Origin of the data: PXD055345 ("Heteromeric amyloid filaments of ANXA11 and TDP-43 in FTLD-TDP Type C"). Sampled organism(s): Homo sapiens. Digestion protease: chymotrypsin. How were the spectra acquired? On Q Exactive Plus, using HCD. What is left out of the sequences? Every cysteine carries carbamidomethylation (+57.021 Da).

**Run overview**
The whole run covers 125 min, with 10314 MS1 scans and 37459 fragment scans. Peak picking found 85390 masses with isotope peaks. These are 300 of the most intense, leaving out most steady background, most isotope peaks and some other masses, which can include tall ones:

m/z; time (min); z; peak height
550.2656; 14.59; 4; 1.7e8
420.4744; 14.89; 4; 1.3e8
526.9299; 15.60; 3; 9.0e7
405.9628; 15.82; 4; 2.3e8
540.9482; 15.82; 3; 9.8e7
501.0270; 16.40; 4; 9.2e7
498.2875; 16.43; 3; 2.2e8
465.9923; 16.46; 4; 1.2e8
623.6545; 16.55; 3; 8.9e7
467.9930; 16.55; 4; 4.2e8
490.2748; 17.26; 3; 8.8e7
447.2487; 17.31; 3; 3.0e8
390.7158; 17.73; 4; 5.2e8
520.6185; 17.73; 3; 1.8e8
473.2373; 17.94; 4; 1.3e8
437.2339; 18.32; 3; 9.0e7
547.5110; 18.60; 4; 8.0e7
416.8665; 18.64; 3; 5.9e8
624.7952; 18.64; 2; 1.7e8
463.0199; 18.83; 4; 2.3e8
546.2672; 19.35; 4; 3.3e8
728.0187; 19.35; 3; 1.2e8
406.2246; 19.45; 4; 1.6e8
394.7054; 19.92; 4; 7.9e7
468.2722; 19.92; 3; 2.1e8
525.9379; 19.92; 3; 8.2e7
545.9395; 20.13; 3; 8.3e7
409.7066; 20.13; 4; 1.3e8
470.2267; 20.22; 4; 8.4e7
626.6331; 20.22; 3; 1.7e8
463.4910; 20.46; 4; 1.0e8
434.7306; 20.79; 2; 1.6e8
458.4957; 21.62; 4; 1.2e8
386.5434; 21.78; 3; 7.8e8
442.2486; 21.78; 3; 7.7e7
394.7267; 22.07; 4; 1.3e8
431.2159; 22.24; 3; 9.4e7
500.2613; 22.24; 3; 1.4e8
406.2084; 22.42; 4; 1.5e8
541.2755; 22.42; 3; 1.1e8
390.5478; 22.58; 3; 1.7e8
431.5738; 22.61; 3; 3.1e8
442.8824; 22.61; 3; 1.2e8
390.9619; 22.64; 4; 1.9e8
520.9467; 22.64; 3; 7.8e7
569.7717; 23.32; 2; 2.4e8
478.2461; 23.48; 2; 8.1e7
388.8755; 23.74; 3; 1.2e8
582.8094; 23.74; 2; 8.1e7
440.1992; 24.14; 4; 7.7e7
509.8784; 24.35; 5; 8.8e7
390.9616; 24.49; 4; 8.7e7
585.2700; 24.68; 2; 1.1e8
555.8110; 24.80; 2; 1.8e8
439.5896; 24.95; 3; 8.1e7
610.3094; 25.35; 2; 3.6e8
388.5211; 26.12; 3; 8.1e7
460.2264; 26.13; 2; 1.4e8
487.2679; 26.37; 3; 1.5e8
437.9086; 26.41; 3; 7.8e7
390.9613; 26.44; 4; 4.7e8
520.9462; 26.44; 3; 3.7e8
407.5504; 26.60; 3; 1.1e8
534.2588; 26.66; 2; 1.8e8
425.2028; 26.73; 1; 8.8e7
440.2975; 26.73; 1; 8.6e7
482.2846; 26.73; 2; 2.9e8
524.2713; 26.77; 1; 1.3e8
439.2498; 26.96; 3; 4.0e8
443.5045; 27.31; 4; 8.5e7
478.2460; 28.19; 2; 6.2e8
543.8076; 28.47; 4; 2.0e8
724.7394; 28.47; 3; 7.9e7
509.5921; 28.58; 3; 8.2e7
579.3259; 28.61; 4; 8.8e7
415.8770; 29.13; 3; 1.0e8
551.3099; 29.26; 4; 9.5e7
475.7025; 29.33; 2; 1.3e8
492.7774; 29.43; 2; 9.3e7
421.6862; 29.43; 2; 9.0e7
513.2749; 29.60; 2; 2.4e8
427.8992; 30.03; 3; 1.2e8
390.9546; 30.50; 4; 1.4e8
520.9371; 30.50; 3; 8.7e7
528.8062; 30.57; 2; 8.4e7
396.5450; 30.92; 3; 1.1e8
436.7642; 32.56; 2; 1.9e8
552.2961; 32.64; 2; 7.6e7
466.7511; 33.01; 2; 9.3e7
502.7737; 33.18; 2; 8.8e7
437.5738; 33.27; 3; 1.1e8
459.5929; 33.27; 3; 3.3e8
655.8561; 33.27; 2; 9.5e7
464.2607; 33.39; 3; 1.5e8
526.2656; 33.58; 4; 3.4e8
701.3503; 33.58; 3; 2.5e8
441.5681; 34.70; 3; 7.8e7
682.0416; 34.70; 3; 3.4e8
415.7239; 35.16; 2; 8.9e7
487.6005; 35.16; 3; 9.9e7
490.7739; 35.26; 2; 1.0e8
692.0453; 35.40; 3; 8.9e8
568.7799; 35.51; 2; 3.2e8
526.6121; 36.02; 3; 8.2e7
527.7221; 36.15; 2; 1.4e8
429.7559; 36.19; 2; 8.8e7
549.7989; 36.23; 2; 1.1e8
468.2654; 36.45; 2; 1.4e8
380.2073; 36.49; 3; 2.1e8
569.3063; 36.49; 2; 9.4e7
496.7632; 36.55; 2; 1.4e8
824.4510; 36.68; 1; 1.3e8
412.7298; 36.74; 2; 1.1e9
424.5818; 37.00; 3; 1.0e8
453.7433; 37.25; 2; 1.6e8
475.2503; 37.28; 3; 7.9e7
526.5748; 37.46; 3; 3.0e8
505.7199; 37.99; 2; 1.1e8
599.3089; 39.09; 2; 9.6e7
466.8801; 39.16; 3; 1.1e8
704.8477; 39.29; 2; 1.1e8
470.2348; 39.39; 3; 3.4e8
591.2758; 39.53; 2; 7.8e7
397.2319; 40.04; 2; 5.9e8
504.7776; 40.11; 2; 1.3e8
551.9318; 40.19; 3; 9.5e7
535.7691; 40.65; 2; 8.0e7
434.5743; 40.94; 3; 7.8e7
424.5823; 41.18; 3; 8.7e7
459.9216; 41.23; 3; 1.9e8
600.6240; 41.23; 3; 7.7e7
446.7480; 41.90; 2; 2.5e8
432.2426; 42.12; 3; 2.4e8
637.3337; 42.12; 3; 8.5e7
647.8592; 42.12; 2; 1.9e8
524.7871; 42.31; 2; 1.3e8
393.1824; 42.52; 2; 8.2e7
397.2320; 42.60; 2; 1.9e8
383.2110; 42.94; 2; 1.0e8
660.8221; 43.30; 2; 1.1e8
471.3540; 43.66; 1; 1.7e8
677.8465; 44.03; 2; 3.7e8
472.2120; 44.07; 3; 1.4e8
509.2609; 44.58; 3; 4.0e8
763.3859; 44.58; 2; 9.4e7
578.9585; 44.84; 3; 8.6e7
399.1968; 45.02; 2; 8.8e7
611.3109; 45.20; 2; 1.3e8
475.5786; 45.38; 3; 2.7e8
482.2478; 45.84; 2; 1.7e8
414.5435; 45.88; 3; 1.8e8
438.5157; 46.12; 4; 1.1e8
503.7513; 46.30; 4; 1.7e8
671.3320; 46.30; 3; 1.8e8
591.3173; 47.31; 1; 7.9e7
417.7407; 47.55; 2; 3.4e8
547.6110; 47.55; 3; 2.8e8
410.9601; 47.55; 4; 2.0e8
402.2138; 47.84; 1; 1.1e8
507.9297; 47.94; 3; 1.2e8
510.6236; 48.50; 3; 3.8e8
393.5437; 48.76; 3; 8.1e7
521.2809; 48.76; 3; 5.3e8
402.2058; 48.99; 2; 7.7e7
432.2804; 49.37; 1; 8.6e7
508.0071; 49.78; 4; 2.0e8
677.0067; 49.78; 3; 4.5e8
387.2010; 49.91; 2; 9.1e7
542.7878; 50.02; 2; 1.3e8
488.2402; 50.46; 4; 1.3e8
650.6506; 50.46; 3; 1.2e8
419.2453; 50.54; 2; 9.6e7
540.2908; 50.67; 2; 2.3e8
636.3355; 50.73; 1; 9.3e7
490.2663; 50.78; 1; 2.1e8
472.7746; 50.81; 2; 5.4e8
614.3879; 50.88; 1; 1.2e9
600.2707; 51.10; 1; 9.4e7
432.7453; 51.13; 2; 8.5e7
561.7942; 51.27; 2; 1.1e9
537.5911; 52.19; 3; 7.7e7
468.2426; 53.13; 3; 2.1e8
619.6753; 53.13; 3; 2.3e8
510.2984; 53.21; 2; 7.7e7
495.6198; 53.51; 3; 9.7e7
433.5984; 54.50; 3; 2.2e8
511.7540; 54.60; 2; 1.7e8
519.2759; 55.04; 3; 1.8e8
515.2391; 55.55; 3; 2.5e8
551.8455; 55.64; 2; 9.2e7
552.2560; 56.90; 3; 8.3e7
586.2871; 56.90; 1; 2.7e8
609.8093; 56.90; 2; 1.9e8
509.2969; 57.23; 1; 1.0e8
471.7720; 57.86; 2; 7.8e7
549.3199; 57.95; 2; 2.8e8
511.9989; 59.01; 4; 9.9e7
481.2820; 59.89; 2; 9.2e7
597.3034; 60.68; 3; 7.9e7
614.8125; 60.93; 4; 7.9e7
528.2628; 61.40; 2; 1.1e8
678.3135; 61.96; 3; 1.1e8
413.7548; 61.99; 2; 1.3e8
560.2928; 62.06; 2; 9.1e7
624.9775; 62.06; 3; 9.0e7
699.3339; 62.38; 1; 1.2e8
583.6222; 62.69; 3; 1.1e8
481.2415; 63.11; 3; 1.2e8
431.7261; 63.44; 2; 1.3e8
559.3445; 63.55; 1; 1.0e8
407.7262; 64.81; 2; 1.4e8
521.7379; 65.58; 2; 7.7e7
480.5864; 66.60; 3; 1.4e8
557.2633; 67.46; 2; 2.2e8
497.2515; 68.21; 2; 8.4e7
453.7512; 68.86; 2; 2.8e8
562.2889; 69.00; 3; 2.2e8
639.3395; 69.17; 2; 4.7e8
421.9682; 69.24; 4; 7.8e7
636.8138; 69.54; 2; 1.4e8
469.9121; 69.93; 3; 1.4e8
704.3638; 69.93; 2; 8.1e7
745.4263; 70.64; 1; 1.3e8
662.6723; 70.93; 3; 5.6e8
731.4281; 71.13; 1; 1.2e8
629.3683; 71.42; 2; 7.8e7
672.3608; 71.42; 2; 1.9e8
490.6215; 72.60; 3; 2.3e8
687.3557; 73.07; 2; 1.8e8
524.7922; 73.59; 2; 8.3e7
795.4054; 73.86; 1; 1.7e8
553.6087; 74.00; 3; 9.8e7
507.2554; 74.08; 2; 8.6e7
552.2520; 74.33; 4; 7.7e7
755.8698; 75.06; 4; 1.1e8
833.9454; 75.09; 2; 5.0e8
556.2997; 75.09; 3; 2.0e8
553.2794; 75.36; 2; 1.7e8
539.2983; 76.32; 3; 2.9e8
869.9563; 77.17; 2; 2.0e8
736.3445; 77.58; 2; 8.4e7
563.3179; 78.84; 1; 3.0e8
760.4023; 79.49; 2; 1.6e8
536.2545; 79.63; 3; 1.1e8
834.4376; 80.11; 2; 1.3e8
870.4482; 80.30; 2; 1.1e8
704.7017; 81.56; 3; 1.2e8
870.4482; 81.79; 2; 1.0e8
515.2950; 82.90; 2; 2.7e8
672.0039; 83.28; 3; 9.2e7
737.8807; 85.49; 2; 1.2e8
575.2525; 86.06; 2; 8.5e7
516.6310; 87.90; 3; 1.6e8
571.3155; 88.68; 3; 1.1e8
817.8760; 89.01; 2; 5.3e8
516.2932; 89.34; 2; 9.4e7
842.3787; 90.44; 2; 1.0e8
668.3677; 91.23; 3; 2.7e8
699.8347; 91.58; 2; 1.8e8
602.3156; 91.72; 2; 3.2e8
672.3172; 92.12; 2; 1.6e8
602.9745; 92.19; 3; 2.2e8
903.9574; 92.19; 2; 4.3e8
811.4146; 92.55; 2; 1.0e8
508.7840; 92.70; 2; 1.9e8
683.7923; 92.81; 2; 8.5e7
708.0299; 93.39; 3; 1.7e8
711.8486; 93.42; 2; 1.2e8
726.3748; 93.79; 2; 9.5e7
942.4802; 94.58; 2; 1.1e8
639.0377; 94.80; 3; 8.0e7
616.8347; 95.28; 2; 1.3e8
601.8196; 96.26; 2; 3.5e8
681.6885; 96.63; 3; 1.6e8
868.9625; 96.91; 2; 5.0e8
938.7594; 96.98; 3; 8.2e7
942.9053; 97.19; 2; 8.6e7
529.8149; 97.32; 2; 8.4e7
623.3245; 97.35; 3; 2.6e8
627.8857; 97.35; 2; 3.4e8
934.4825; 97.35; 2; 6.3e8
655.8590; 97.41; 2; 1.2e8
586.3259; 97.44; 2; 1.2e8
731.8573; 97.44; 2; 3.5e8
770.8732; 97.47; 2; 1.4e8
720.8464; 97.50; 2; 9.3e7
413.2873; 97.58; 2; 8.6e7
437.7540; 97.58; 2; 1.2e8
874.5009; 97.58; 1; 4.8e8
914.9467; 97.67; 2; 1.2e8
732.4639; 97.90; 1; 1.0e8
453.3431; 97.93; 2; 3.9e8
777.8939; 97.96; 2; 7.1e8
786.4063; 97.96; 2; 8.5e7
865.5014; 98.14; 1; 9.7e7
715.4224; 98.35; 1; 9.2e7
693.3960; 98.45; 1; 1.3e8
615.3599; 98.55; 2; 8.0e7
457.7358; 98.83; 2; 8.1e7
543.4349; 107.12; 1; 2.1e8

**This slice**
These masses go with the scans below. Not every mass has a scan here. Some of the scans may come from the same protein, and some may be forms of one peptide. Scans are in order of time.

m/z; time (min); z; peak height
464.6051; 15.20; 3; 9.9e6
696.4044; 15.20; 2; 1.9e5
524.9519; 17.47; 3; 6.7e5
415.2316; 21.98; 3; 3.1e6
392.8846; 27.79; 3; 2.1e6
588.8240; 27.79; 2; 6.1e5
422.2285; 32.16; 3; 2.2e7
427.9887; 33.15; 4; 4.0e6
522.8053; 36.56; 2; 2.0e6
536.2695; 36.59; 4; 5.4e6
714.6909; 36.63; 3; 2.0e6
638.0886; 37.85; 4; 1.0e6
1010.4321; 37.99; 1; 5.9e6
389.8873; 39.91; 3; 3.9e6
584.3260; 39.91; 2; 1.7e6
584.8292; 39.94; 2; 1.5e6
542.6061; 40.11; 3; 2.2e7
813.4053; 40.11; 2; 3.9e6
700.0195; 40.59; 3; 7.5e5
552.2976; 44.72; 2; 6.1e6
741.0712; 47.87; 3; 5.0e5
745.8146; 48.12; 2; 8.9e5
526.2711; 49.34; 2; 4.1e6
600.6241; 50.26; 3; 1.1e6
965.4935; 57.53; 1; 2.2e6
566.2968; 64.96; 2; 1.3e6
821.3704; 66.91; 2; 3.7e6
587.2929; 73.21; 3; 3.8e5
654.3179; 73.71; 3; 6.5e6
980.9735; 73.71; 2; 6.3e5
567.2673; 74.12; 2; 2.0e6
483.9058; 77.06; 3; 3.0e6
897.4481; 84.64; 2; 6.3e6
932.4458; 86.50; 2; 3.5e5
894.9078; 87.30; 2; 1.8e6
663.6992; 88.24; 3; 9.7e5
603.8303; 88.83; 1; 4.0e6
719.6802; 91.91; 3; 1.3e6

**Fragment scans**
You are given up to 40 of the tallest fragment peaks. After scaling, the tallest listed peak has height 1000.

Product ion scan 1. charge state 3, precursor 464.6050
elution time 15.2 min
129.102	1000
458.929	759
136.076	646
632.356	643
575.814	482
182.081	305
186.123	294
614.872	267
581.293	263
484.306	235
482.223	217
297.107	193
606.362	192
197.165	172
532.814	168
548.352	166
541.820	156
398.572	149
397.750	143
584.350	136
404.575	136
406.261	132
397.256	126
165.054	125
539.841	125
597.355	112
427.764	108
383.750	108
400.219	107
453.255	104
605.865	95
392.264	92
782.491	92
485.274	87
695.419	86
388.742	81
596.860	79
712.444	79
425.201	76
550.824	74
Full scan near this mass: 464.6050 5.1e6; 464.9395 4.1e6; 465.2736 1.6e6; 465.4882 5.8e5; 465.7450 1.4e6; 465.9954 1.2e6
Shortlist:
#1 KIARDKVVGKDY (confidence 0.99)
Source protein: F-actin-capping protein subunit beta (CAPZB, P47756)
Annotation:
| m/z | ion |
|---|---|
| 136.08 | Imm-Y |
| 182.08 | y1 |
| 186.12 | int(GK) |
| 297.11 | y2 |
| 397.26 | b7-H2O 2+ |
| 397.75 | b7-NH3 2+ |
| 400.22 | int(VGKD) |
| 406.26 | b7 2+ |
| 425.20 | y3 |
| 458.93 | precursor-NH3 3+ |
| 482.22 | y4 |
| 484.31 | b9 2+ |
| 539.84 | b10-NH3 2+ |
| 548.35 | b10 2+ |
| 575.81 | y10 2+ |
| 581.29 | y5 |
| 584.35 | b5 |
| 596.86 | b11-H2O 2+ |
| 597.36 | b11-NH3 2+ |
| 605.87 | b11 2+ |
| 632.36 | y11 2+ |
| 695.42 | b6-NH3 |
| 712.44 | b6 |

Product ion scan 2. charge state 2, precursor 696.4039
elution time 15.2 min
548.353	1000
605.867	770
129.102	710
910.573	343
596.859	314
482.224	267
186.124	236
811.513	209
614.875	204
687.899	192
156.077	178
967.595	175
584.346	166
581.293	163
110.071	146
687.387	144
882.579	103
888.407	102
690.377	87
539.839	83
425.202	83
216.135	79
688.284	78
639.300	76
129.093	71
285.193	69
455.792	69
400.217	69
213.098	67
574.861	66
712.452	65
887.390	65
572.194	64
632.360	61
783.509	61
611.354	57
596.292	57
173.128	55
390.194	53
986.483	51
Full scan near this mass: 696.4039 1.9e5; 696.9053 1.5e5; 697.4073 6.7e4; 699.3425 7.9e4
Same neutral mass as scan 1, in a different charge state and at about the same time. Shared peaks include that scan's b5, b6, b10 2+, b11 2+, y3, y4, y5 and y11 2+.
Shortlist:
#1 KIARDKVVGKDY (confidence 0.99)
Source protein: F-actin-capping protein subunit beta (CAPZB, P47756)
Annotation:
| m/z | ion |
|---|---|
| 186.12 | int(GK) |
| 285.19 | int(VGK) |
| 400.22 | int(VGKD) |
| 425.20 | y3 |
| 455.79 | b8 2+ |
| 482.22 | y4 |
| 539.84 | b10-NH3 2+ |
| 548.35 | b10 2+ |
| 581.29 | y5 |
| 584.35 | b5 |
| 596.86 | b11-H2O 2+ |
| 605.87 | b11 2+ |
| 632.36 | y11 2+ |
| 687.39 | precursor-H2O 2+ |
| 687.90 | precursor-NH3 2+ |
| 712.45 | b6 |
| 811.51 | b7 |
| 910.57 | b8 |
| 967.60 | b9 |

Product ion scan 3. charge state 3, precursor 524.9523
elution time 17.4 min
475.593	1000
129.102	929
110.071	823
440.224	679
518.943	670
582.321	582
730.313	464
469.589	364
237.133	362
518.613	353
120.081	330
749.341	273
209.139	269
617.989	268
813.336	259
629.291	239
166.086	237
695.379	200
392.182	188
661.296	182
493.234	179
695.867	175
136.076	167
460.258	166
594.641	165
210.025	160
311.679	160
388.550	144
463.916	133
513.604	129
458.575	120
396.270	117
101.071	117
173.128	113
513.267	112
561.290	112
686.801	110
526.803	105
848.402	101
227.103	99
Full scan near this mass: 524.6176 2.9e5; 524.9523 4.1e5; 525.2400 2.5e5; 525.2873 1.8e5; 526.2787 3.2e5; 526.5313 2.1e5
Shortlist:
#1 KARRESARPQPEF isolated at M+1 (confidence 0.75)
Source protein: Caytaxin (ATCAY, Q86WG3), if the peptide is right
Annotation:
| m/z | ion |
|---|---|
| 101.07 | Imm-Q |
| 120.08 | Imm-F |
| 166.09 | y1 |
| 392.18 | y3 |
| 518.61 | precursor-H2O 3+ |
| 518.94 | precursor-NH3 3+ |
| 526.80 | b9 2+ |
| 582.32 | b10-NH3 2+ |
| 695.38 | b12-NH3 2+ |

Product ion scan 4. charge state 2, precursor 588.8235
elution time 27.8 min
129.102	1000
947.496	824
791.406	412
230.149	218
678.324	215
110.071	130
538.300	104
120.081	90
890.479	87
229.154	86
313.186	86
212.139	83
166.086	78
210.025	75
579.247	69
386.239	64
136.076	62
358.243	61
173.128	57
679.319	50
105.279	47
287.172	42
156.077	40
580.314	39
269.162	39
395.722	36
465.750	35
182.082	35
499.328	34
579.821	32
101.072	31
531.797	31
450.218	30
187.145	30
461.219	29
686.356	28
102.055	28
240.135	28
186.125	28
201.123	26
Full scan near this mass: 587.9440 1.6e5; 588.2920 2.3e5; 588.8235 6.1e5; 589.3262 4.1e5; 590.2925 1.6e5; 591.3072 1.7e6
Shortlist:
#1 TKGVIVERSGM (confidence 0.99)
Source protein: Solute carrier family 12 member 5 (SLC12A5, Q9H2X9)
Annotation:
| m/z | ion |
|---|---|
| 102.06 | Imm-E |
| 186.13 | int(KG) |
| 212.14 | b2-H2O |
| 230.15 | b2 |
| 269.16 | b3-H2O |
| 287.17 | b3 |
| 358.24 | a4 |
| 386.24 | b4 |
| 450.22 | y4 |
| 499.33 | b5 |
| 538.30 | y10 2+ |
| 579.25 | y5 |
| 579.82 | precursor-H2O 2+ |
| 580.31 | precursor-NH3 2+ |
| 678.32 | y6 |
| 791.41 | y7 |
| 890.48 | y8 |
| 947.50 | y9 |

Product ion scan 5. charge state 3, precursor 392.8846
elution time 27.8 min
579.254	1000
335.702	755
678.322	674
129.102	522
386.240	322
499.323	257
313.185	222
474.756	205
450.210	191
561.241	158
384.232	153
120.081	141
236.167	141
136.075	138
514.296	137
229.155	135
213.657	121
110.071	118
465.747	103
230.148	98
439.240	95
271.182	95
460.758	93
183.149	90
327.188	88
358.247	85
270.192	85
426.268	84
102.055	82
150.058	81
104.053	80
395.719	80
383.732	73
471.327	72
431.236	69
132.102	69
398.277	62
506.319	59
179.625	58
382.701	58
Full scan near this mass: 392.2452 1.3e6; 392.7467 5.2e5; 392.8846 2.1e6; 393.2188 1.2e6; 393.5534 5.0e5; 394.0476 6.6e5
The same neutral mass as scan 4, at another charge and at about the same time. Recurring here: scan 4's b2, b4, b5, y4, y5 and y6.
Shortlist:
#1 TKGVIVERSGM (confidence 0.99)
Source protein: Solute carrier family 12 member 5 (SLC12A5, Q9H2X9)
Annotation:
| m/z | ion |
|---|---|
| 102.06 | Imm-E |
| 104.05 | Imm-M |
| 150.06 | y1 |
| 230.15 | b2 |
| 386.24 | b4 |
| 398.28 | int(KGVI) |
| 450.21 | y4 |
| 471.33 | a5 |
| 499.32 | b5 |
| 514.30 | b10 2+ |
| 561.24 | y5-H2O |
| 579.25 | y5 |
| 678.32 | y6 |

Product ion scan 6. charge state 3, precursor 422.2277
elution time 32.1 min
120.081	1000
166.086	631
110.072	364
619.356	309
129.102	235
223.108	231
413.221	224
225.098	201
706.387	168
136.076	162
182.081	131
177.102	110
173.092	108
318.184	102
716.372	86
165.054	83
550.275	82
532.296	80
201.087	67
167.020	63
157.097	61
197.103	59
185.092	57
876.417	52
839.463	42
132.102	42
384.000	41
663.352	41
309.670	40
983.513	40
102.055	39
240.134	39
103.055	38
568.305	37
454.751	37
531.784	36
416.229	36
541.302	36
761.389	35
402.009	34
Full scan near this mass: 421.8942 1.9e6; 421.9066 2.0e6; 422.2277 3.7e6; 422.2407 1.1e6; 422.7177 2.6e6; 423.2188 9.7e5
Shortlist: unassigned

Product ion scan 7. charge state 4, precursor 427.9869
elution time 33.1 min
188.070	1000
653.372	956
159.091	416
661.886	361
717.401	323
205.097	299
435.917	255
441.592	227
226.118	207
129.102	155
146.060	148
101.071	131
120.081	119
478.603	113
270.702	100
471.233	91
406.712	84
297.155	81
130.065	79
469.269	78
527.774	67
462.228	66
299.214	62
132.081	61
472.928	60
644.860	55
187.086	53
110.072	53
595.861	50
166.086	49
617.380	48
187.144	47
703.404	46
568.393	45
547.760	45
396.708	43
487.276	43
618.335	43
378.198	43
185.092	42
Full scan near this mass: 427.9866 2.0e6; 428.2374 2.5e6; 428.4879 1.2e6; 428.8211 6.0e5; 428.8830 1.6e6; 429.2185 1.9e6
Shortlist:
#1 LRKAVGPSRAPGDQAW (confidence 0.90)
Source protein: D-glutamate cyclase, mitochondrial (DGLUCY, Q7Z3D6)
Annotation:
| m/z | ion |
|---|---|
| 101.07 | Imm-Q |
| 159.09 | Imm-W |
| 185.09 | int(PS) |
| 187.09 | y1-H2O |
| 205.10 | y1 |
| 226.12 | int(APG) |
| 435.92 | b13 3+ |
| 478.60 | b14 3+ |
| 568.39 | b5 |
| 595.86 | b12 2+ |
| 644.86 | b13-NH3 2+ |
| 653.37 | b13 2+ |
| 717.40 | b14 2+ |

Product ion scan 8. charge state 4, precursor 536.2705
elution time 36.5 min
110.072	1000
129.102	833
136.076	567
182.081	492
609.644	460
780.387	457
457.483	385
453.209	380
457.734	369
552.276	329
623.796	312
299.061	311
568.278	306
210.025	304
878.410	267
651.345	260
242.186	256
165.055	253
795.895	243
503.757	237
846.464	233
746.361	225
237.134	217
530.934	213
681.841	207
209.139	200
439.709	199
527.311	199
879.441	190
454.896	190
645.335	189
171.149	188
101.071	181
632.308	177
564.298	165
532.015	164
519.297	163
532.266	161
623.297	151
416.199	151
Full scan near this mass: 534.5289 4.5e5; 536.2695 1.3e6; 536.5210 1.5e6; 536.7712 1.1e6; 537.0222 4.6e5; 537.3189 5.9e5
Shortlist:
#1 DSIHVVEVQEKSSGRTAHY (confidence 0.99)
Source protein: F-actin-capping protein subunit beta (CAPZB, P47756)
Annotation:
| m/z | ion |
|---|---|
| 101.07 | Imm-Q |
| 110.07 | Imm-H |
| 136.08 | Imm-Y |
| 182.08 | y1 |
| 209.14 | int(HV-CO) |
| 237.13 | int(HV) |
| 439.71 | y8 2+ |
| 453.21 | b4 |
| 454.90 | y12 3+ |
| 457.48 | y16 4+ |
| 457.73 | y16 4+ isotope |
| 503.76 | y9 2+ |
| 530.93 | y14 3+ |
| 532.02 | precursor-NH3 4+ |
| 532.27 | precursor-NH3 4+ isotope |
| 552.28 | b5 |
| 568.28 | y10 2+ |
| 609.64 | y16 3+ |
| 623.30 | y11-H2O 2+ |
| 623.80 | y11-NH3 2+ |
| 632.31 | y11 2+ |
| 651.35 | b6 |
| 681.84 | y12 2+ |
| 746.36 | y13 2+ |
| 780.39 | b7 |
| 795.90 | y14 2+ |
| 878.41 | y8 |

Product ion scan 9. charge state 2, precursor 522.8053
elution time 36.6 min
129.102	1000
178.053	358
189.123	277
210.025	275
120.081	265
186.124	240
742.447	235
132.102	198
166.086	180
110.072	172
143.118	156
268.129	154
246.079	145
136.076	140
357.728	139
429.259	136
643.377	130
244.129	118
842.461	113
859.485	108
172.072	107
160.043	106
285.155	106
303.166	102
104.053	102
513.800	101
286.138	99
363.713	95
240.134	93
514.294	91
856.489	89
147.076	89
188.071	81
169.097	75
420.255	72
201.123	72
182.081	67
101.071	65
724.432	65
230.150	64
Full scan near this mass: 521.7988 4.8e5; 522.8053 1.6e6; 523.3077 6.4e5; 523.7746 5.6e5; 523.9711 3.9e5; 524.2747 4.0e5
Shortlist:
#1 GKTKDIVNGL (confidence 0.99)
Source protein: F-actin-capping protein subunit beta (CAPZB, P47756)
Annotation:
| m/z | ion |
|---|---|
| 132.10 | y1 |
| 169.10 | b2-NH3 |
| 186.12 | b2 |
| 189.12 | y2 |
| 285.16 | y3-H2O |
| 286.14 | y3-NH3 |
| 303.17 | y3 |
| 513.80 | precursor-H2O 2+ |
| 514.29 | precursor-NH3 2+ |
| 643.38 | b6 |
| 724.43 | b7-H2O |
| 742.45 | b7 |
| 842.46 | y8-NH3 |
| 856.49 | b8 |
| 859.49 | y8 |

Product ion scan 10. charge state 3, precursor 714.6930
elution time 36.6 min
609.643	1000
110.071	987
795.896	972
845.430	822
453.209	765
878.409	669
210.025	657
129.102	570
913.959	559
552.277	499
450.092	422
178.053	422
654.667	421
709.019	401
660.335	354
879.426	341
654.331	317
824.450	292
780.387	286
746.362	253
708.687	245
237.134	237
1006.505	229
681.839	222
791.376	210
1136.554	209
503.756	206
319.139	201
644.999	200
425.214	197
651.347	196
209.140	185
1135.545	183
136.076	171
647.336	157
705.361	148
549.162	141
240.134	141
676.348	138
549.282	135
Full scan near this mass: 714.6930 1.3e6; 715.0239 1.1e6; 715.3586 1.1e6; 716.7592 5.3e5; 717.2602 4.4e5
The same neutral mass as scan 8, in a different charge state and at about the same time. Shared peaks include that scan's b6, b7, y8, y9 2+, y12 2+, y13 2+, y14 2+ and y16 3+.
Shortlist:
#1 DSIHVVEVQEKSSGRTAHY (confidence 0.99)
Source protein: F-actin-capping protein subunit beta (CAPZB, P47756)
Annotation:
| m/z | ion |
|---|---|
| 110.07 | Imm-H |
| 136.08 | Imm-Y |
| 209.14 | int(HV-CO) |
| 237.13 | int(HV) |
| 319.14 | y2 |
| 425.21 | a4 |
| 453.21 | b4 |
| 503.76 | y9 2+ |
| 552.28 | b5 |
| 609.64 | y16 3+ |
| 647.34 | y17 3+ |
| 651.35 | b6 |
| 676.35 | b12 2+ |
| 681.84 | y12 2+ |
| 708.69 | precursor-H2O 3+ |
| 709.02 | precursor-NH3 3+ |
| 746.36 | y13 2+ |
| 780.39 | b7 |
| 791.38 | y7 |
| 795.90 | y14 2+ |
| 845.43 | y15 2+ |
| 878.41 | y8 |
| 913.96 | y16 2+ |
| 1006.51 | y9 |
| 1135.55 | y10 |
| 1136.55 | b10 |

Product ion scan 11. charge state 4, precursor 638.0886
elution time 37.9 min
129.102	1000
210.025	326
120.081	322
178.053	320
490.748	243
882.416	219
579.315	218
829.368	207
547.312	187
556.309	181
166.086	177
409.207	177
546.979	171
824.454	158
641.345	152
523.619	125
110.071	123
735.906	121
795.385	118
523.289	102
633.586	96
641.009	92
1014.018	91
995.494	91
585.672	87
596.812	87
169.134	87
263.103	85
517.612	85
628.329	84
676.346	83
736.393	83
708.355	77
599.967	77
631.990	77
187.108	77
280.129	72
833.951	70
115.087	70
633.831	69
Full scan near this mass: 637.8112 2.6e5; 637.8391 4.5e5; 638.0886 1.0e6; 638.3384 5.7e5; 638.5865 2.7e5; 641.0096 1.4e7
Shortlist:
#1 TKDKSVAEKNKGPSPVSSEGIKDF isolated at M+1 (confidence 0.90)
Source protein: Solute carrier family 12 member 5 (SLC12A5, Q9H2X9)
Annotation:
| m/z | ion |
|---|---|
| 120.08 | Imm-F |
| 166.09 | y1 |
| 263.10 | y2-H2O |
| 409.21 | y3 |
| 523.29 | b15 3+ |
| 523.62 | b15 3+ isotope |
| 556.31 | b16 3+ |
| 579.32 | y5 |
| 633.59 | precursor-NH3 4+ |
| 676.35 | b20 3+ |
| 708.36 | y6 |
| 735.91 | b14 2+ |
| 795.39 | y7 |
| 833.95 | b16 2+ |
| 882.42 | y8 |
| 1014.02 | b20 2+ |

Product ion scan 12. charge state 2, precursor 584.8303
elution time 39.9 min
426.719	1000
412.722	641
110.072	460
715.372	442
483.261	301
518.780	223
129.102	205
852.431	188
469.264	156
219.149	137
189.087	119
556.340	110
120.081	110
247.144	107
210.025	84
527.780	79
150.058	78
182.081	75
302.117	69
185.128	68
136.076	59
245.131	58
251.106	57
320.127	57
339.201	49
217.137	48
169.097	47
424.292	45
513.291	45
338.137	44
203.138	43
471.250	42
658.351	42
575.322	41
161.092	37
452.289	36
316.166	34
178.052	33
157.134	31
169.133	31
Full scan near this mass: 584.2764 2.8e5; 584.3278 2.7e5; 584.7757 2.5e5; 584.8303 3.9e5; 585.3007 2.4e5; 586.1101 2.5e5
Shortlist:
#1 VRETTAGHLAL isolated at M+1 (confidence 0.99)
Source protein: Solute carrier family 12 member 5 (SLC12A5, Q9H2X9)
Annotation:
| m/z | ion |
|---|---|
| 110.07 | Imm-H |
| 185.13 | y2-H2O |
| 203.14 | y2 |
| 426.72 | b8 2+ |
| 483.26 | b9 2+ |
| 518.78 | b10 2+ |
| 575.32 | precursor-H2O 2+ |
| 658.35 | b6 |
| 715.37 | b7 |
| 852.43 | b8 |

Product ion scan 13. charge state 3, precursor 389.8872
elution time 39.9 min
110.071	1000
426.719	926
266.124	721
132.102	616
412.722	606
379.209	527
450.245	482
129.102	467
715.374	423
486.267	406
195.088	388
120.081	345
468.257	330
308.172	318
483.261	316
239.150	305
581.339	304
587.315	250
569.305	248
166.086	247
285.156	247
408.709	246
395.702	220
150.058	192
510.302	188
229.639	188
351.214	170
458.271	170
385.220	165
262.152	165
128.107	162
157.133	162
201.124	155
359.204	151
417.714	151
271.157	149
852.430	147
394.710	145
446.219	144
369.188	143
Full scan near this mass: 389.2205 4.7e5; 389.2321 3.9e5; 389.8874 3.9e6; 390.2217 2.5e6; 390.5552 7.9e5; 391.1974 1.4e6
Shortlist:
#1 VRETTAGHLAL (confidence 0.99)
Source protein: Solute carrier family 12 member 5 (SLC12A5, Q9H2X9)
Annotation:
| m/z | ion |
|---|---|
| 110.07 | Imm-H |
| 120.08 | b2-NH3 2+ |
| 132.10 | y1 |
| 195.09 | int(GH) |
| 239.15 | b2-NH3 |
| 266.12 | int(AGH) |
| 285.16 | b5-H2O 2+ |
| 308.17 | int(GHL) |
| 379.21 | int(AGHL) |
| 385.22 | b3 |
| 417.71 | b8-H2O 2+ |
| 426.72 | b8 2+ |
| 458.27 | a4 |
| 468.26 | b4-H2O |
| 483.26 | b9 2+ |
| 486.27 | b4 |
| 510.30 | y5 |
| 569.31 | b5-H2O |
| 581.34 | y6 |
| 587.32 | b5 |
| 715.37 | b7 |
| 852.43 | b8 |

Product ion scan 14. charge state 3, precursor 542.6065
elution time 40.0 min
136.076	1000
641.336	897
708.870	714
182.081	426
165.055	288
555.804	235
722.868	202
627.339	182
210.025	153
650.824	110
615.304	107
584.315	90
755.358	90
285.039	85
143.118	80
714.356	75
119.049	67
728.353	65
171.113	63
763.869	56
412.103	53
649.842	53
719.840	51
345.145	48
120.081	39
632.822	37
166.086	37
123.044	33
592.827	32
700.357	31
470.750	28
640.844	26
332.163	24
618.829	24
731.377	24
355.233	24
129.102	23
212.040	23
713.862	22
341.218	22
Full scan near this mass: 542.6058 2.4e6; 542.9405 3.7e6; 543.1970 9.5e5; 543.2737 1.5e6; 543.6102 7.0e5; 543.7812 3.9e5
Shortlist:
#1 VAIERAGRAADGNYY (confidence 0.90)
Source protein: D-glutamate cyclase, mitochondrial (DGLUCY, Q7Z3D6)
Annotation:
| m/z | ion |
|---|---|
| 136.08 | Imm-Y |
| 143.12 | a2 |
| 171.11 | b2 |
| 182.08 | y1 |
| 345.15 | y2 |
| 555.80 | b11 2+ |
| 584.32 | b12 2+ |
| 632.82 | b13-NH3 2+ |
| 641.34 | b13 2+ |
| 713.86 | b14-H2O 2+ |
| 714.36 | b14-NH3 2+ |
| 719.84 | y13-NH3 2+ |
| 722.87 | b14 2+ |
| 728.35 | y13 2+ |
| 755.36 | y14-NH3 2+ |
| 763.87 | y14 2+ |

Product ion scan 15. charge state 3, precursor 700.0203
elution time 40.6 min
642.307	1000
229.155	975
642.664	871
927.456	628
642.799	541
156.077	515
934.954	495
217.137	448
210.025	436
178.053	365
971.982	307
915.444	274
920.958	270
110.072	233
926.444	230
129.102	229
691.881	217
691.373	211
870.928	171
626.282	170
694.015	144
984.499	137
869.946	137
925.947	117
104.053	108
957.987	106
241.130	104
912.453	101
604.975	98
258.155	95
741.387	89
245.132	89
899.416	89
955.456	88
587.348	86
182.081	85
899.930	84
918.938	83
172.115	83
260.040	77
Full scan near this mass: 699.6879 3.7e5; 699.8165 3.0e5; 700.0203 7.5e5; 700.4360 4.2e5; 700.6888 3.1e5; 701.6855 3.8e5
Shortlist:
#1 MIDAADREKIEASRNELH (confidence 0.90)
Source protein: ADP-ribosylation factor-like protein 8B (ARL8B, Q9NVJ2)
Annotation:
| m/z | ion |
|---|---|
| 104.05 | Imm-M |
| 110.07 | Imm-H |
| 156.08 | y1 |
| 217.14 | a2 |
| 245.13 | b2 |
| 694.02 | precursor-H2O 3+ |
| 741.39 | y12 2+ |
| 869.95 | y15 2+ |
| 915.44 | b16 2+ |
| 918.94 | y16-NH3 2+ |
| 927.46 | y16 2+ |
| 955.46 | y8 |
| 971.98 | b17 2+ |

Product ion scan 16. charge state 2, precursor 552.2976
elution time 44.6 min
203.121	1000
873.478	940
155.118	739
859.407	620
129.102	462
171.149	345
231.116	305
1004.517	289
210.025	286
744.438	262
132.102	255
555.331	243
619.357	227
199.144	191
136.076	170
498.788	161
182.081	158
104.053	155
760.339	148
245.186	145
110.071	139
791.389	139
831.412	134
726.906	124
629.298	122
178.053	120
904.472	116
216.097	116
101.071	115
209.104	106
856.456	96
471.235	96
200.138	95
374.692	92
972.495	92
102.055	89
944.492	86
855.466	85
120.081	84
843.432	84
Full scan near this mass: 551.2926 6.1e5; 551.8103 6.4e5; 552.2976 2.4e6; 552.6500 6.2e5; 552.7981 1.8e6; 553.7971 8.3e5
Shortlist:
#1 VMEQRSQIL (confidence 0.99)
Source protein: Solute carrier family 12 member 5 (SLC12A5, Q9H2X9)
Annotation:
| m/z | ion |
|---|---|
| 101.07 | Imm-Q |
| 102.06 | Imm-E |
| 104.05 | Imm-M |
| 132.10 | y1 |
| 203.12 | a2 |
| 216.10 | int(SQ) |
| 231.12 | b2 |
| 245.19 | y2 |
| 744.44 | y6 |
| 831.41 | a7 |
| 855.47 | y7-H2O |
| 856.46 | y7-NH3 |
| 859.41 | b7 |
| 873.48 | y7 |
| 944.49 | a8 |
| 972.50 | b8 |
| 1004.52 | y8 |

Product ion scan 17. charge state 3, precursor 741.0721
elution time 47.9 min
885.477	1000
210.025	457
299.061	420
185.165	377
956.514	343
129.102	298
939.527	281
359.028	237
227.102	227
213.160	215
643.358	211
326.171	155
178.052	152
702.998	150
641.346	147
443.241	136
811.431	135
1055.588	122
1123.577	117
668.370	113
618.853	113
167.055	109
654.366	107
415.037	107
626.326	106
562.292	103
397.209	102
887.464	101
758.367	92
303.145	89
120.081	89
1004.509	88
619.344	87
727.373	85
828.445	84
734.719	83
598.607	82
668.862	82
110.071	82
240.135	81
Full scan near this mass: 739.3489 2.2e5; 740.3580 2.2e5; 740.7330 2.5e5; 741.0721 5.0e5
Shortlist:
#1 VLPRSEEKPEVAPVENRSAL isolated at M+1 (confidence 0.90)
Source protein: Caytaxin (ATCAY, Q86WG3)
Annotation:
| m/z | ion |
|---|---|
| 185.17 | a2 |
| 213.16 | b2 |
| 227.10 | int(PE) |
| 326.17 | int(PEV) |
| 397.21 | b7-H2O 2+ |
| 443.24 | y8 2+ |
| 641.35 | y12 2+ |
| 668.37 | b12 2+ |
| 727.37 | int(PRSEEK) |
| 811.43 | b7 |
| 885.48 | y8 |
| 939.53 | b8 |
| 956.51 | y9 |
| 1004.51 | y18 2+ |
| 1055.59 | y10 |

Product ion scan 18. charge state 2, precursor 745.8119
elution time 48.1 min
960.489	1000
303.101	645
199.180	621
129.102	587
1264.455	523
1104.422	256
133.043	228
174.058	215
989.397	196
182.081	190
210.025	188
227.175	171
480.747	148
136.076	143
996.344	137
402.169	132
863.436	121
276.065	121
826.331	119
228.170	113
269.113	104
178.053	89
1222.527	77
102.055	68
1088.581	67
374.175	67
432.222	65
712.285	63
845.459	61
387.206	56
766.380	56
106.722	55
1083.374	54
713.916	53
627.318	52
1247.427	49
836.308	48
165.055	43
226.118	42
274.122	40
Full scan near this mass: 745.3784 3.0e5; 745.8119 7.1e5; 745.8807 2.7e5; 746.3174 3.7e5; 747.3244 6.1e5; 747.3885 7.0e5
Shortlist:
#1 LLCDYNRDGDSY (confidence 0.99)
Source protein: F-actin-capping protein subunit beta (CAPZB, P47756)
Annotation:
| m/z | ion |
|---|---|
| 133.04 | Imm-C(cam) |
| 136.08 | Imm-Y |
| 182.08 | y1 |
| 199.18 | a2 |
| 227.18 | b2 |
| 269.11 | y2 |
| 387.21 | b3 |
| 712.29 | y6 |
| 826.33 | y7 |
| 989.40 | y8 |
| 1104.42 | y9 |
| 1247.43 | y10-NH3 |
| 1264.46 | y10 |

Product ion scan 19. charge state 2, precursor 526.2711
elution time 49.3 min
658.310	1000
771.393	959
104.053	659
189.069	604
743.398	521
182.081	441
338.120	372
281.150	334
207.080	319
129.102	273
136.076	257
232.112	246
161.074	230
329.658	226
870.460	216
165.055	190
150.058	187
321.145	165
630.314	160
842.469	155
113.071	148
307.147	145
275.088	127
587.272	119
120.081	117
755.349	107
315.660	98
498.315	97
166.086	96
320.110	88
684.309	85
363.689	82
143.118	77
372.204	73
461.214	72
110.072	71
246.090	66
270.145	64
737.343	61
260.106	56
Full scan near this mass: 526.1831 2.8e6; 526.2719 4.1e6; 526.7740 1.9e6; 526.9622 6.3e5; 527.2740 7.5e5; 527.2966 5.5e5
Shortlist:
#1 CRGVNAIVY (confidence 0.85)
Source protein: ADP-ribosylation factor-like protein 8B (ARL8B, Q9NVJ2)
Annotation:
| m/z | ion |
|---|---|
| 136.08 | Imm-Y |
| 182.08 | y1 |
| 281.15 | y2 |
| 321.15 | b6-NH3 2+ |
| 329.66 | b6 2+ |
| 587.27 | b5 |
| 630.31 | a6 |
| 658.31 | b6 |
| 743.40 | a7 |
| 771.39 | b7 |
| 842.47 | a8 |
| 870.46 | b8 |

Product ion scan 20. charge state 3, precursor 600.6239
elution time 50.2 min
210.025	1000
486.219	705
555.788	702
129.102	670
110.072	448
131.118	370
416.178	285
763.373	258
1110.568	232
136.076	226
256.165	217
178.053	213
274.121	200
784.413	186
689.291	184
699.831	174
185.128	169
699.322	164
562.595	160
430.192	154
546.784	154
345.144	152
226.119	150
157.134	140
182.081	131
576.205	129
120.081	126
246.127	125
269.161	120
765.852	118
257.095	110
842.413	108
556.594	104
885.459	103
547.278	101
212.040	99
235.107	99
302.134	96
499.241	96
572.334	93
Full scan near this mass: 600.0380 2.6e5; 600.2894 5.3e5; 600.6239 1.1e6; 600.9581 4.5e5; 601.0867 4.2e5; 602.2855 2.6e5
Shortlist:
#1 LCKN[Deamidated]GDPQTPRFDHL isolated at M+1 (confidence 0.90)
Source protein: D-glutamate cyclase, mitochondrial (DGLUCY, Q7Z3D6)
Annotation:
| m/z | ion |
|---|---|
| 110.07 | Imm-H |
| 120.08 | Imm-F |
| 226.12 | int(PQ) |
| 246.13 | a2 |
| 269.16 | y2 |
| 274.12 | b2 |
| 416.18 | int(KN[Deamidated]GD) |
| 546.78 | y9-H2O 2+ |
| 547.28 | y9-NH3 2+ |
| 555.79 | y9 2+ |
| 562.60 | y14 3+ |
| 689.29 | b6 |
| 699.32 | y12 2+ |
| 699.83 | b12-NH3 2+ |
| 763.37 | y13 2+ |
| 765.85 | b13 2+ |
| 784.41 | y6 |
| 885.46 | y7 |
| 1110.57 | y9 |

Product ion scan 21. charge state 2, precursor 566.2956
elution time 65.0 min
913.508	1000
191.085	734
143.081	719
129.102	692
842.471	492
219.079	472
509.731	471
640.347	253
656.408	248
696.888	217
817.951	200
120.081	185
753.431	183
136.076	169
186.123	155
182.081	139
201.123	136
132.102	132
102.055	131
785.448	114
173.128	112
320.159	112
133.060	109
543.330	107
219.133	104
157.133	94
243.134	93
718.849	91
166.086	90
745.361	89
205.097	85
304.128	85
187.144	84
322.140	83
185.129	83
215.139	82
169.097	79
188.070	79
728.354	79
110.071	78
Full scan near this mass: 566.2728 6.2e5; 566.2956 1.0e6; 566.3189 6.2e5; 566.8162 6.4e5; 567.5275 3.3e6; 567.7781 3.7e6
Shortlist:
#1 SMAGELRPASL (confidence 0.99)
Source protein: D-glutamate cyclase, mitochondrial (DGLUCY, Q7Z3D6)
Annotation:
| m/z | ion |
|---|---|
| 102.06 | Imm-E |
| 132.10 | y1 |
| 169.10 | int(PA) |
| 191.09 | a2 |
| 201.12 | y2-H2O |
| 215.14 | int(EL-CO) |
| 219.08 | b2 |
| 219.13 | y2 |
| 243.13 | int(EL) |
| 543.33 | y5 |
| 656.41 | y6 |
| 745.36 | b7 |
| 785.45 | y7 |
| 842.47 | y8 |
| 913.51 | y9 |

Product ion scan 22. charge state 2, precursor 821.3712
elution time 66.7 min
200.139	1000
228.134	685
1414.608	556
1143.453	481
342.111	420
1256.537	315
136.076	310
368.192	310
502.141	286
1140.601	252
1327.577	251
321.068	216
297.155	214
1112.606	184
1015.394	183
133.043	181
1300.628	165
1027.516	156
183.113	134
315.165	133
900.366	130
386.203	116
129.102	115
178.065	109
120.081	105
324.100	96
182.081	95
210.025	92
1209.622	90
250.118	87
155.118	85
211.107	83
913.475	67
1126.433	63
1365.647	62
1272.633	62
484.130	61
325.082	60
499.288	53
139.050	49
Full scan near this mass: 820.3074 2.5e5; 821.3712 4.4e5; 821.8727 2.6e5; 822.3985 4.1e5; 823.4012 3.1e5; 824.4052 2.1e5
Shortlist:
#1 NLSAIQDREICCY (confidence 0.99)
Source protein: ADP-ribosylation factor-like protein 8B (ARL8B, Q9NVJ2) (or a close relative)
Annotation:
| m/z | ion |
|---|---|
| 133.04 | Imm-C(cam) |
| 136.08 | Imm-Y |
| 182.08 | y1 |
| 200.14 | a2 |
| 211.11 | b2-NH3 |
| 228.13 | b2 |
| 297.16 | b3-H2O |
| 315.17 | b3 |
| 321.07 | int(CC) |
| 324.10 | y2-H2O |
| 342.11 | y2 |
| 368.19 | b4-H2O |
| 386.20 | b4 |
| 484.13 | y3-H2O |
| 499.29 | b5 |
| 502.14 | y3 |
| 900.37 | y6 |
| 1015.39 | y7 |
| 1027.52 | b9 |
| 1112.61 | a10 |
| 1126.43 | y8-NH3 |
| 1140.60 | b10 |
| 1143.45 | y8 |
| 1256.54 | y9 |
| 1272.63 | a11 |
| 1300.63 | b11 |
| 1327.58 | y10 |
| 1414.61 | y11 |

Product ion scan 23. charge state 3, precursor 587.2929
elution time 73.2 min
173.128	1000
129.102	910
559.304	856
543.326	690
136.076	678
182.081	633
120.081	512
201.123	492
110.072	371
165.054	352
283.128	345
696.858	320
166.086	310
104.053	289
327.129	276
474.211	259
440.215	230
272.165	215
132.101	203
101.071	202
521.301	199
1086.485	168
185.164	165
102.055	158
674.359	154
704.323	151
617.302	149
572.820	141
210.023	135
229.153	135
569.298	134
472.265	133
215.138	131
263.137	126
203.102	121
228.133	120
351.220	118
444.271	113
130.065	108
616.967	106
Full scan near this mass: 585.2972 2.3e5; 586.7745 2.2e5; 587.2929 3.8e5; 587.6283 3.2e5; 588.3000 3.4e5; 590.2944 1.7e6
Shortlist:
#1 KYDPPLEDGAMPSARL (confidence 0.60)
Source protein: F-actin-capping protein subunit beta (CAPZB, P47756), if the peptide is right
Annotation:
| m/z | ion |
|---|---|
| 102.06 | Imm-E |
| 104.05 | Imm-M |
| 132.10 | y1 |
| 136.08 | Imm-Y |
| 272.17 | y5 2+ |
| 543.33 | y5 |
| 674.36 | y6 |

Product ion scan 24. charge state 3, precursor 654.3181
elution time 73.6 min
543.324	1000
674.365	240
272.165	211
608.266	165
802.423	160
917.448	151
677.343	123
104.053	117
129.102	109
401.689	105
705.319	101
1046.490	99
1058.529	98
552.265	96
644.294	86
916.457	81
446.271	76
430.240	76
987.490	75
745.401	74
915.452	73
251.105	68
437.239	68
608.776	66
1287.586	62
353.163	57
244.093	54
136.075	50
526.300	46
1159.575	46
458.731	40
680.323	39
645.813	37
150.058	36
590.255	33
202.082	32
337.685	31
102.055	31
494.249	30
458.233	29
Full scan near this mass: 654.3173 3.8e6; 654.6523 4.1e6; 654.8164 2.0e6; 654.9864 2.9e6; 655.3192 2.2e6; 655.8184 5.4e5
Shortlist:
#1 SNKYDPPLEDGAMPSARL (confidence 0.99)
Source protein: F-actin-capping protein subunit beta (CAPZB, P47756)
Annotation:
| m/z | ion |
|---|---|
| 102.06 | Imm-E |
| 104.05 | Imm-M |
| 136.08 | Imm-Y |
| 202.08 | b2 |
| 244.09 | int(DGA) |
| 272.17 | y5 2+ |
| 337.69 | y6 2+ |
| 353.16 | b6 2+ |
| 401.69 | b7 2+ |
| 437.24 | int(PPLE) |
| 446.27 | y4 |
| 458.23 | b8 2+ |
| 526.30 | y5-NH3 |
| 543.32 | y5 |
| 552.27 | int(PPLED) |
| 590.26 | b5-H2O |
| 608.27 | b5 |
| 608.78 | b11 2+ |
| 644.29 | b12 2+ |
| 674.37 | y6 |
| 677.34 | y13 2+ |
| 705.32 | b6 |
| 745.40 | y7 |
| 802.42 | y8 |
| 915.45 | b8 |
| 916.46 | b8 isotope |
| 917.45 | y9 |
| 1046.49 | y10 |
| 1159.58 | y11 |
| 1287.59 | b12 |

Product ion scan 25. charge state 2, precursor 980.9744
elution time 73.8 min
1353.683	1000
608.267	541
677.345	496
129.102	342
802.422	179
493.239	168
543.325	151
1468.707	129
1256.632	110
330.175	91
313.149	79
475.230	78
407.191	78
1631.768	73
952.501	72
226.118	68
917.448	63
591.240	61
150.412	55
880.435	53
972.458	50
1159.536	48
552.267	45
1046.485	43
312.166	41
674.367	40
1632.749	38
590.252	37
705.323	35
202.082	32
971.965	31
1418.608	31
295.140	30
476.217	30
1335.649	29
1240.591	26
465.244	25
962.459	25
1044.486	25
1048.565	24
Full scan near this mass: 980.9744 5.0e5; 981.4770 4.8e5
The same neutral mass as scan 24, in a different charge state and at about the same time. Recurring here: scan 24's b5, b6, y5, y6, y8, y9, y10 and y13 2+.
Shortlist:
#1 SNKYDPPLEDGAMPSARL (confidence 0.99)
Source protein: F-actin-capping protein subunit beta (CAPZB, P47756)
Annotation:
| m/z | ion |
|---|---|
| 202.08 | b2 |
| 312.17 | b3-H2O |
| 313.15 | b3-NH3 |
| 330.18 | b3 |
| 407.19 | int(KYD) |
| 465.24 | a4 |
| 475.23 | b4-H2O |
| 476.22 | b4-NH3 |
| 493.24 | b4 |
| 543.33 | y5 |
| 552.27 | int(PPLED) |
| 590.25 | b5-H2O |
| 591.24 | b5-NH3 |
| 608.27 | b5 |
| 674.37 | y6 |
| 677.35 | y13 2+ |
| 705.32 | b6 |
| 802.42 | y8 |
| 880.44 | y16 2+ |
| 917.45 | y9 |
| 971.97 | precursor-H2O 2+ |
| 972.46 | precursor-NH3 2+ |
| 1044.49 | b9 |
| 1046.49 | y10 |
| 1159.54 | b10 |
| 1256.63 | y12 |
| 1353.68 | y13 |
| 1418.61 | b13 |
| 1468.71 | y14 |
| 1631.77 | y15 |

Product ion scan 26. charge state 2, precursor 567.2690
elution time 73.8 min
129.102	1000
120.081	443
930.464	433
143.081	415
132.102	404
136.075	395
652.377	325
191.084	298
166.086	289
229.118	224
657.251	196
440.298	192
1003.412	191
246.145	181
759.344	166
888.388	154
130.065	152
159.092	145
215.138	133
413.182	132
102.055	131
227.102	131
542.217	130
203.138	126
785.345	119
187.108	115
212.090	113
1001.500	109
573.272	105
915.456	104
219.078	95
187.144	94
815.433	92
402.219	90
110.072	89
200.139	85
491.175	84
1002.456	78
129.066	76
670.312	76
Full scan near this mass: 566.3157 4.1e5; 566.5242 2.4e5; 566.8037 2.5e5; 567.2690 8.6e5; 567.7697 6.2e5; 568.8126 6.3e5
Shortlist:
#1 SMKPEWENL (confidence 0.99)
Source protein: Solute carrier family 12 member 5 (SLC12A5, Q9H2X9)
Annotation:
| m/z | ion |
|---|---|
| 102.06 | Imm-E |
| 132.10 | y1 |
| 159.09 | Imm-W |
| 191.08 | a2 |
| 219.08 | b2 |
| 229.12 | y2-NH3 |
| 246.15 | y2 |
| 413.18 | int(PEW) |
| 573.27 | b5 |
| 759.34 | b6 |
| 888.39 | b7 |
| 915.46 | y7 |

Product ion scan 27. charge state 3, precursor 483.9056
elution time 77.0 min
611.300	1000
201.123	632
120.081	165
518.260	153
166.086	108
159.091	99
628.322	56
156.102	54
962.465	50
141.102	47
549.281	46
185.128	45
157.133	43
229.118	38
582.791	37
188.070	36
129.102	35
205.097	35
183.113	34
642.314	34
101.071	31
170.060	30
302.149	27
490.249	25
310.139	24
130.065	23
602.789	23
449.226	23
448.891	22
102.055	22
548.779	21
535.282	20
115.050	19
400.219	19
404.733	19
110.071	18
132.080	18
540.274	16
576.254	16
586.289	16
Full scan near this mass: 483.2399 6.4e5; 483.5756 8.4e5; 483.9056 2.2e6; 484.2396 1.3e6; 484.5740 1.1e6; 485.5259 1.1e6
Shortlist:
#1 DIGGQPRFRSMW (confidence 0.90)
Source protein: ADP-ribosylation factor-like protein 8B (ARL8B, Q9NVJ2) (or a close relative)
Annotation:
| m/z | ion |
|---|---|
| 101.07 | Imm-Q |
| 115.05 | int(GG) |
| 120.08 | Imm-F |
| 159.09 | Imm-W |
| 201.12 | a2 |
| 205.10 | y1 |
| 229.12 | b2 |
| 490.25 | y7 2+ |
| 549.28 | b10-NH3 2+ |
| 582.79 | y9 2+ |
| 602.79 | y10-NH3 2+ |
| 611.30 | y10 2+ |
| 962.47 | y7-NH3 |

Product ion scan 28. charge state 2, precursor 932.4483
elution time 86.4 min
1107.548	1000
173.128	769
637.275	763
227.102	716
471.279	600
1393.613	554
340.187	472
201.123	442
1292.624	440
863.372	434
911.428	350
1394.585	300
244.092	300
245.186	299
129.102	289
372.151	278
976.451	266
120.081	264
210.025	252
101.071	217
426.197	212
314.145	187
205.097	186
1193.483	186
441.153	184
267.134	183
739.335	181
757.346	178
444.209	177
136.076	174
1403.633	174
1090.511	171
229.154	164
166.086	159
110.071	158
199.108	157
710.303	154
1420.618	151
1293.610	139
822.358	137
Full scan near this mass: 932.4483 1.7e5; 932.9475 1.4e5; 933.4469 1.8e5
Shortlist:
#1 SLGGEQGQPVHMGDPELL (confidence 0.90)
Source protein: D-glutamate cyclase, mitochondrial (DGLUCY, Q7Z3D6)
Annotation:
| m/z | ion |
|---|---|
| 101.07 | Imm-Q |
| 110.07 | Imm-H |
| 173.13 | a2 |
| 199.11 | int(PE-CO) |
| 201.12 | b2 |
| 227.10 | int(PE) |
| 244.09 | int(GGE) |
| 245.19 | y2 |
| 314.15 | int(QGQ) |
| 340.19 | int(PEL) |
| 372.15 | int(GGEQ) |
| 426.20 | b5-H2O |
| 441.15 | int(HMGD) |
| 444.21 | b5 |
| 471.28 | y4 |
| 637.28 | int(PVHMGD) |
| 739.34 | b8-H2O |
| 757.35 | b8 |
| 911.43 | y8 |
| 1090.51 | b11 |
| 1107.55 | y10 |
| 1292.62 | y12 |
| 1393.61 | b14 |

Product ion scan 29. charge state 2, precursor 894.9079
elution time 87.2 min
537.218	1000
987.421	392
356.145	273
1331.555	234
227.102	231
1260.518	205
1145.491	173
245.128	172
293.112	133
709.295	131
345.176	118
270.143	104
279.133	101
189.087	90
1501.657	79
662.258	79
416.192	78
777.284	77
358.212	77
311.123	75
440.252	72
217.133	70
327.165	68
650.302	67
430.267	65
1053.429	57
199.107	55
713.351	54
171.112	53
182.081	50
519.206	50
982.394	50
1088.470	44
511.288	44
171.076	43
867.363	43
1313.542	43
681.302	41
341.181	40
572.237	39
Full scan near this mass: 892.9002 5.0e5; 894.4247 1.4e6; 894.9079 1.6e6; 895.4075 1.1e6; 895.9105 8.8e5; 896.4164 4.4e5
Shortlist:
#1 TSVGLADGTPIDMDHPY (confidence 0.99)
Source protein: Solute carrier family 12 member 5 (SLC12A5, Q9H2X9)
Annotation:
| m/z | ion |
|---|---|
| 171.08 | b2-H2O |
| 171.11 | int(GL) |
| 182.08 | y1 |
| 189.09 | b2 |
| 199.11 | int(TP) |
| 270.14 | b3-H2O |
| 279.13 | y2 |
| 327.17 | b4-H2O |
| 345.18 | b4 |
| 416.19 | y3 |
| 440.25 | b5-H2O |
| 511.29 | b6-H2O |
| 572.24 | int(PIDMD) |
| 662.26 | y5 |
| 709.30 | int(PIDMDH) |
| 777.28 | y6 |
| 987.42 | y8 |
| 1088.47 | y9 |
| 1145.49 | y10 |
| 1260.52 | y11 |
| 1313.54 | y12-H2O |
| 1331.56 | y12 |
| 1501.66 | y14 |

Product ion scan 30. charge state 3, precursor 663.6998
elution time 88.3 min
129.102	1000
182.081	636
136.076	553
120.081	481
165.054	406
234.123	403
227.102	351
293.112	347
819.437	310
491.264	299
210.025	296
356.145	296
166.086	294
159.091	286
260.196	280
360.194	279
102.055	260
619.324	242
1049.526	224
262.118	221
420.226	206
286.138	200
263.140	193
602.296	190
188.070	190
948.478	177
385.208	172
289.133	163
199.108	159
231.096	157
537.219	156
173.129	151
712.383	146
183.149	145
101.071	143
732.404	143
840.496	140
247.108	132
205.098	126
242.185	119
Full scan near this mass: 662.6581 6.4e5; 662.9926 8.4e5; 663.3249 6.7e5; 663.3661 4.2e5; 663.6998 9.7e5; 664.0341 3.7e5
Shortlist:
#1 LKVNQIGSVTESLQACKL isolated at M+1 (confidence 0.65)
#2 LKVNQIGSVTESIQACKL isolated at M+1 (confidence 0.35)
Source protein: Alpha-enolase (ENO1, P06733) (or a close relative)
Annotation (first sequence):
| m/z | ion |
|---|---|
| 101.07 | Imm-Q |
| 102.06 | Imm-E |
| 242.19 | b2 |
| 260.20 | y2 |
| 420.23 | y3 |
| 491.26 | y4 |
| 602.30 | y5-NH3 |
| 619.32 | y5 |
| 732.40 | y6 |
| 819.44 | y7 |
| 840.50 | b8 |
| 948.48 | y8 |
| 1049.53 | y9 |

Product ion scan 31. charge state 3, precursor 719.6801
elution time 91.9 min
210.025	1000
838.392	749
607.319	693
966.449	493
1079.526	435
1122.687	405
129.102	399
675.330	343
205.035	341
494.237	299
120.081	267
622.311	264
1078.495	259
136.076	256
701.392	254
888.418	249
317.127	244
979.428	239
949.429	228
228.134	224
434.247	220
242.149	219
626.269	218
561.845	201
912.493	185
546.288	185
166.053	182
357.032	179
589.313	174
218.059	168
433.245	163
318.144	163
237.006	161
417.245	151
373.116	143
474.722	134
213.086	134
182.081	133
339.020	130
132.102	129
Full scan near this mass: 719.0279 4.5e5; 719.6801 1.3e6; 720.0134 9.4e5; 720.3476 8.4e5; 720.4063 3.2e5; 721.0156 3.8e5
Shortlist:
#1 EHVQIPDCVLQYEEERL (confidence 0.99)
Source protein: Caytaxin (ATCAY, Q86WG3)
Annotation:
| m/z | ion |
|---|---|
| 132.10 | y1 |
| 136.08 | Imm-Y |
| 213.09 | int(PD) |
| 228.13 | int(VQ) |
| 242.15 | int(QI) |
| 373.12 | int(PDC) |
| 417.25 | y3 |
| 474.72 | y7-H2O 2+ |
| 494.24 | b4 |
| 546.29 | y4 |
| 589.31 | b5-H2O |
| 607.32 | b5 |
| 675.33 | y5 |
| 838.39 | y6 |
| 949.43 | y7-NH3 |
| 966.45 | y7 |
| 979.43 | b8 |
| 1078.50 | b9 |
| 1079.53 | y8 |

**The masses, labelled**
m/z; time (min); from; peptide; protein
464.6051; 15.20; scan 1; KIARDKVVGKDY; CAPZB
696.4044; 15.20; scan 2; KIARDKVVGKDY; CAPZB
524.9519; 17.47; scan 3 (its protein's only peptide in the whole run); KARRESARPQPEF isolated at M+1 (uncertain); ATCAY, if the peptide is right (rests on one peptide)
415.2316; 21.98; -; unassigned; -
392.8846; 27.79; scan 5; TKGVIVERSGM; SLC12A5
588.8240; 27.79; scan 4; TKGVIVERSGM; SLC12A5
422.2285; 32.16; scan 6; unassigned; -
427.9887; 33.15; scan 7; LRKAVGPSRAPGDQAW; DGLUCY
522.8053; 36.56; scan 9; GKTKDIVNGL; CAPZB
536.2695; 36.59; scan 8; DSIHVVEVQEKSSGRTAHY; CAPZB
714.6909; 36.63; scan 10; DSIHVVEVQEKSSGRTAHY; CAPZB
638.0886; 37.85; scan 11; TKDKSVAEKNKGPSPVSSEGIKDF isolated at M+1; SLC12A5
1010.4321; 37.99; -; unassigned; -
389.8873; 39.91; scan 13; VRETTAGHLAL; SLC12A5
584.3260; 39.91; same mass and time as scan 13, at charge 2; VRETTAGHLAL; SLC12A5
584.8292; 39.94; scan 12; VRETTAGHLAL isolated at M+1; SLC12A5
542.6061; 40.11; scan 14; VAIERAGRAADGNYY; DGLUCY
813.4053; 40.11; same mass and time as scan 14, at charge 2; VAIERAGRAADGNYY; DGLUCY
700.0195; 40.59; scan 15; MIDAADREKIEASRNELH; ARL8B
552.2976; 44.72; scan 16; VMEQRSQIL; SLC12A5
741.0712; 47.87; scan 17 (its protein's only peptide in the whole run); VLPRSEEKPEVAPVENRSAL isolated at M+1; ATCAY (rests on one peptide)
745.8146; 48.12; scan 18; LLCDYNRDGDSY; CAPZB
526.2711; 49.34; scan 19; CRGVNAIVY; ARL8B
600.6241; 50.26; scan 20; LCKN[Deamidated]GDPQTPRFDHL isolated at M+1; DGLUCY
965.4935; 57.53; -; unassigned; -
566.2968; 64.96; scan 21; SMAGELRPASL; DGLUCY
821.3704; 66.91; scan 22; NLSAIQDREICCY; ARL8B (or a close relative)
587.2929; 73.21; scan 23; KYDPPLEDGAMPSARL (uncertain); CAPZB, if the peptide is right
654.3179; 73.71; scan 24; SNKYDPPLEDGAMPSARL; CAPZB
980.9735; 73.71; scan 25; SNKYDPPLEDGAMPSARL; CAPZB
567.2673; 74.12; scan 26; SMKPEWENL; SLC12A5
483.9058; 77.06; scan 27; DIGGQPRFRSMW; ARL8B (or a close relative)
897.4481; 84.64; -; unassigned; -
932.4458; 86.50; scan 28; SLGGEQGQPVHMGDPELL; DGLUCY
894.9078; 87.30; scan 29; TSVGLADGTPIDMDHPY; SLC12A5
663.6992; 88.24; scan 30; LKVNQIGSVTESLQACKL isolated at M+1 (I or L uncertain); ENO1 (or a close relative)
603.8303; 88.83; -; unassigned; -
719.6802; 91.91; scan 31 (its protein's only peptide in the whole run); EHVQIPDCVLQYEEERL; ATCAY (rests on one peptide)

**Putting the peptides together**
- Scans 1, 2, 8, 9, 10, 18, 24 and 25: 5 peptides of F-actin-capping protein subunit beta (CAPZB, P47756). These scans cover residues 48-71, 76-93, 149-167 and 234-243 of its 272 residues. Scan 23 may belong here too.
- Scans 4, 5, 11, 12, 13, 16, 26 and 29: 6 peptides of Solute carrier family 12 member 5 (SLC12A5, Q9H2X9). These scans cover residues 387-414, 818-828, 931-939, 1032-1055 and 1057-1065 of its 1139 residues.
- Scans 7, 14, 20, 21 and 28: 5 peptides of D-glutamate cyclase, mitochondrial (DGLUCY, Q7Z3D6). These scans cover residues 31-41, 183-200, 417-446 and 543-558 of its 616 residues.
- Scans 15, 19, 22 and 27: 4 peptides of ADP-ribosylation factor-like protein 8B (ARL8B, Q9NVJ2). These scans cover residues 71-82, 86-112 and 148-160 of its 186 residues. 2 of the peptides could also come from a close relative.
- Scans 17 and 31: 2 peptides of Caytaxin (ATCAY, Q86WG3). These scans cover residues 312-328 and 342-361 of its 371 residues. Scan 3 may belong here too.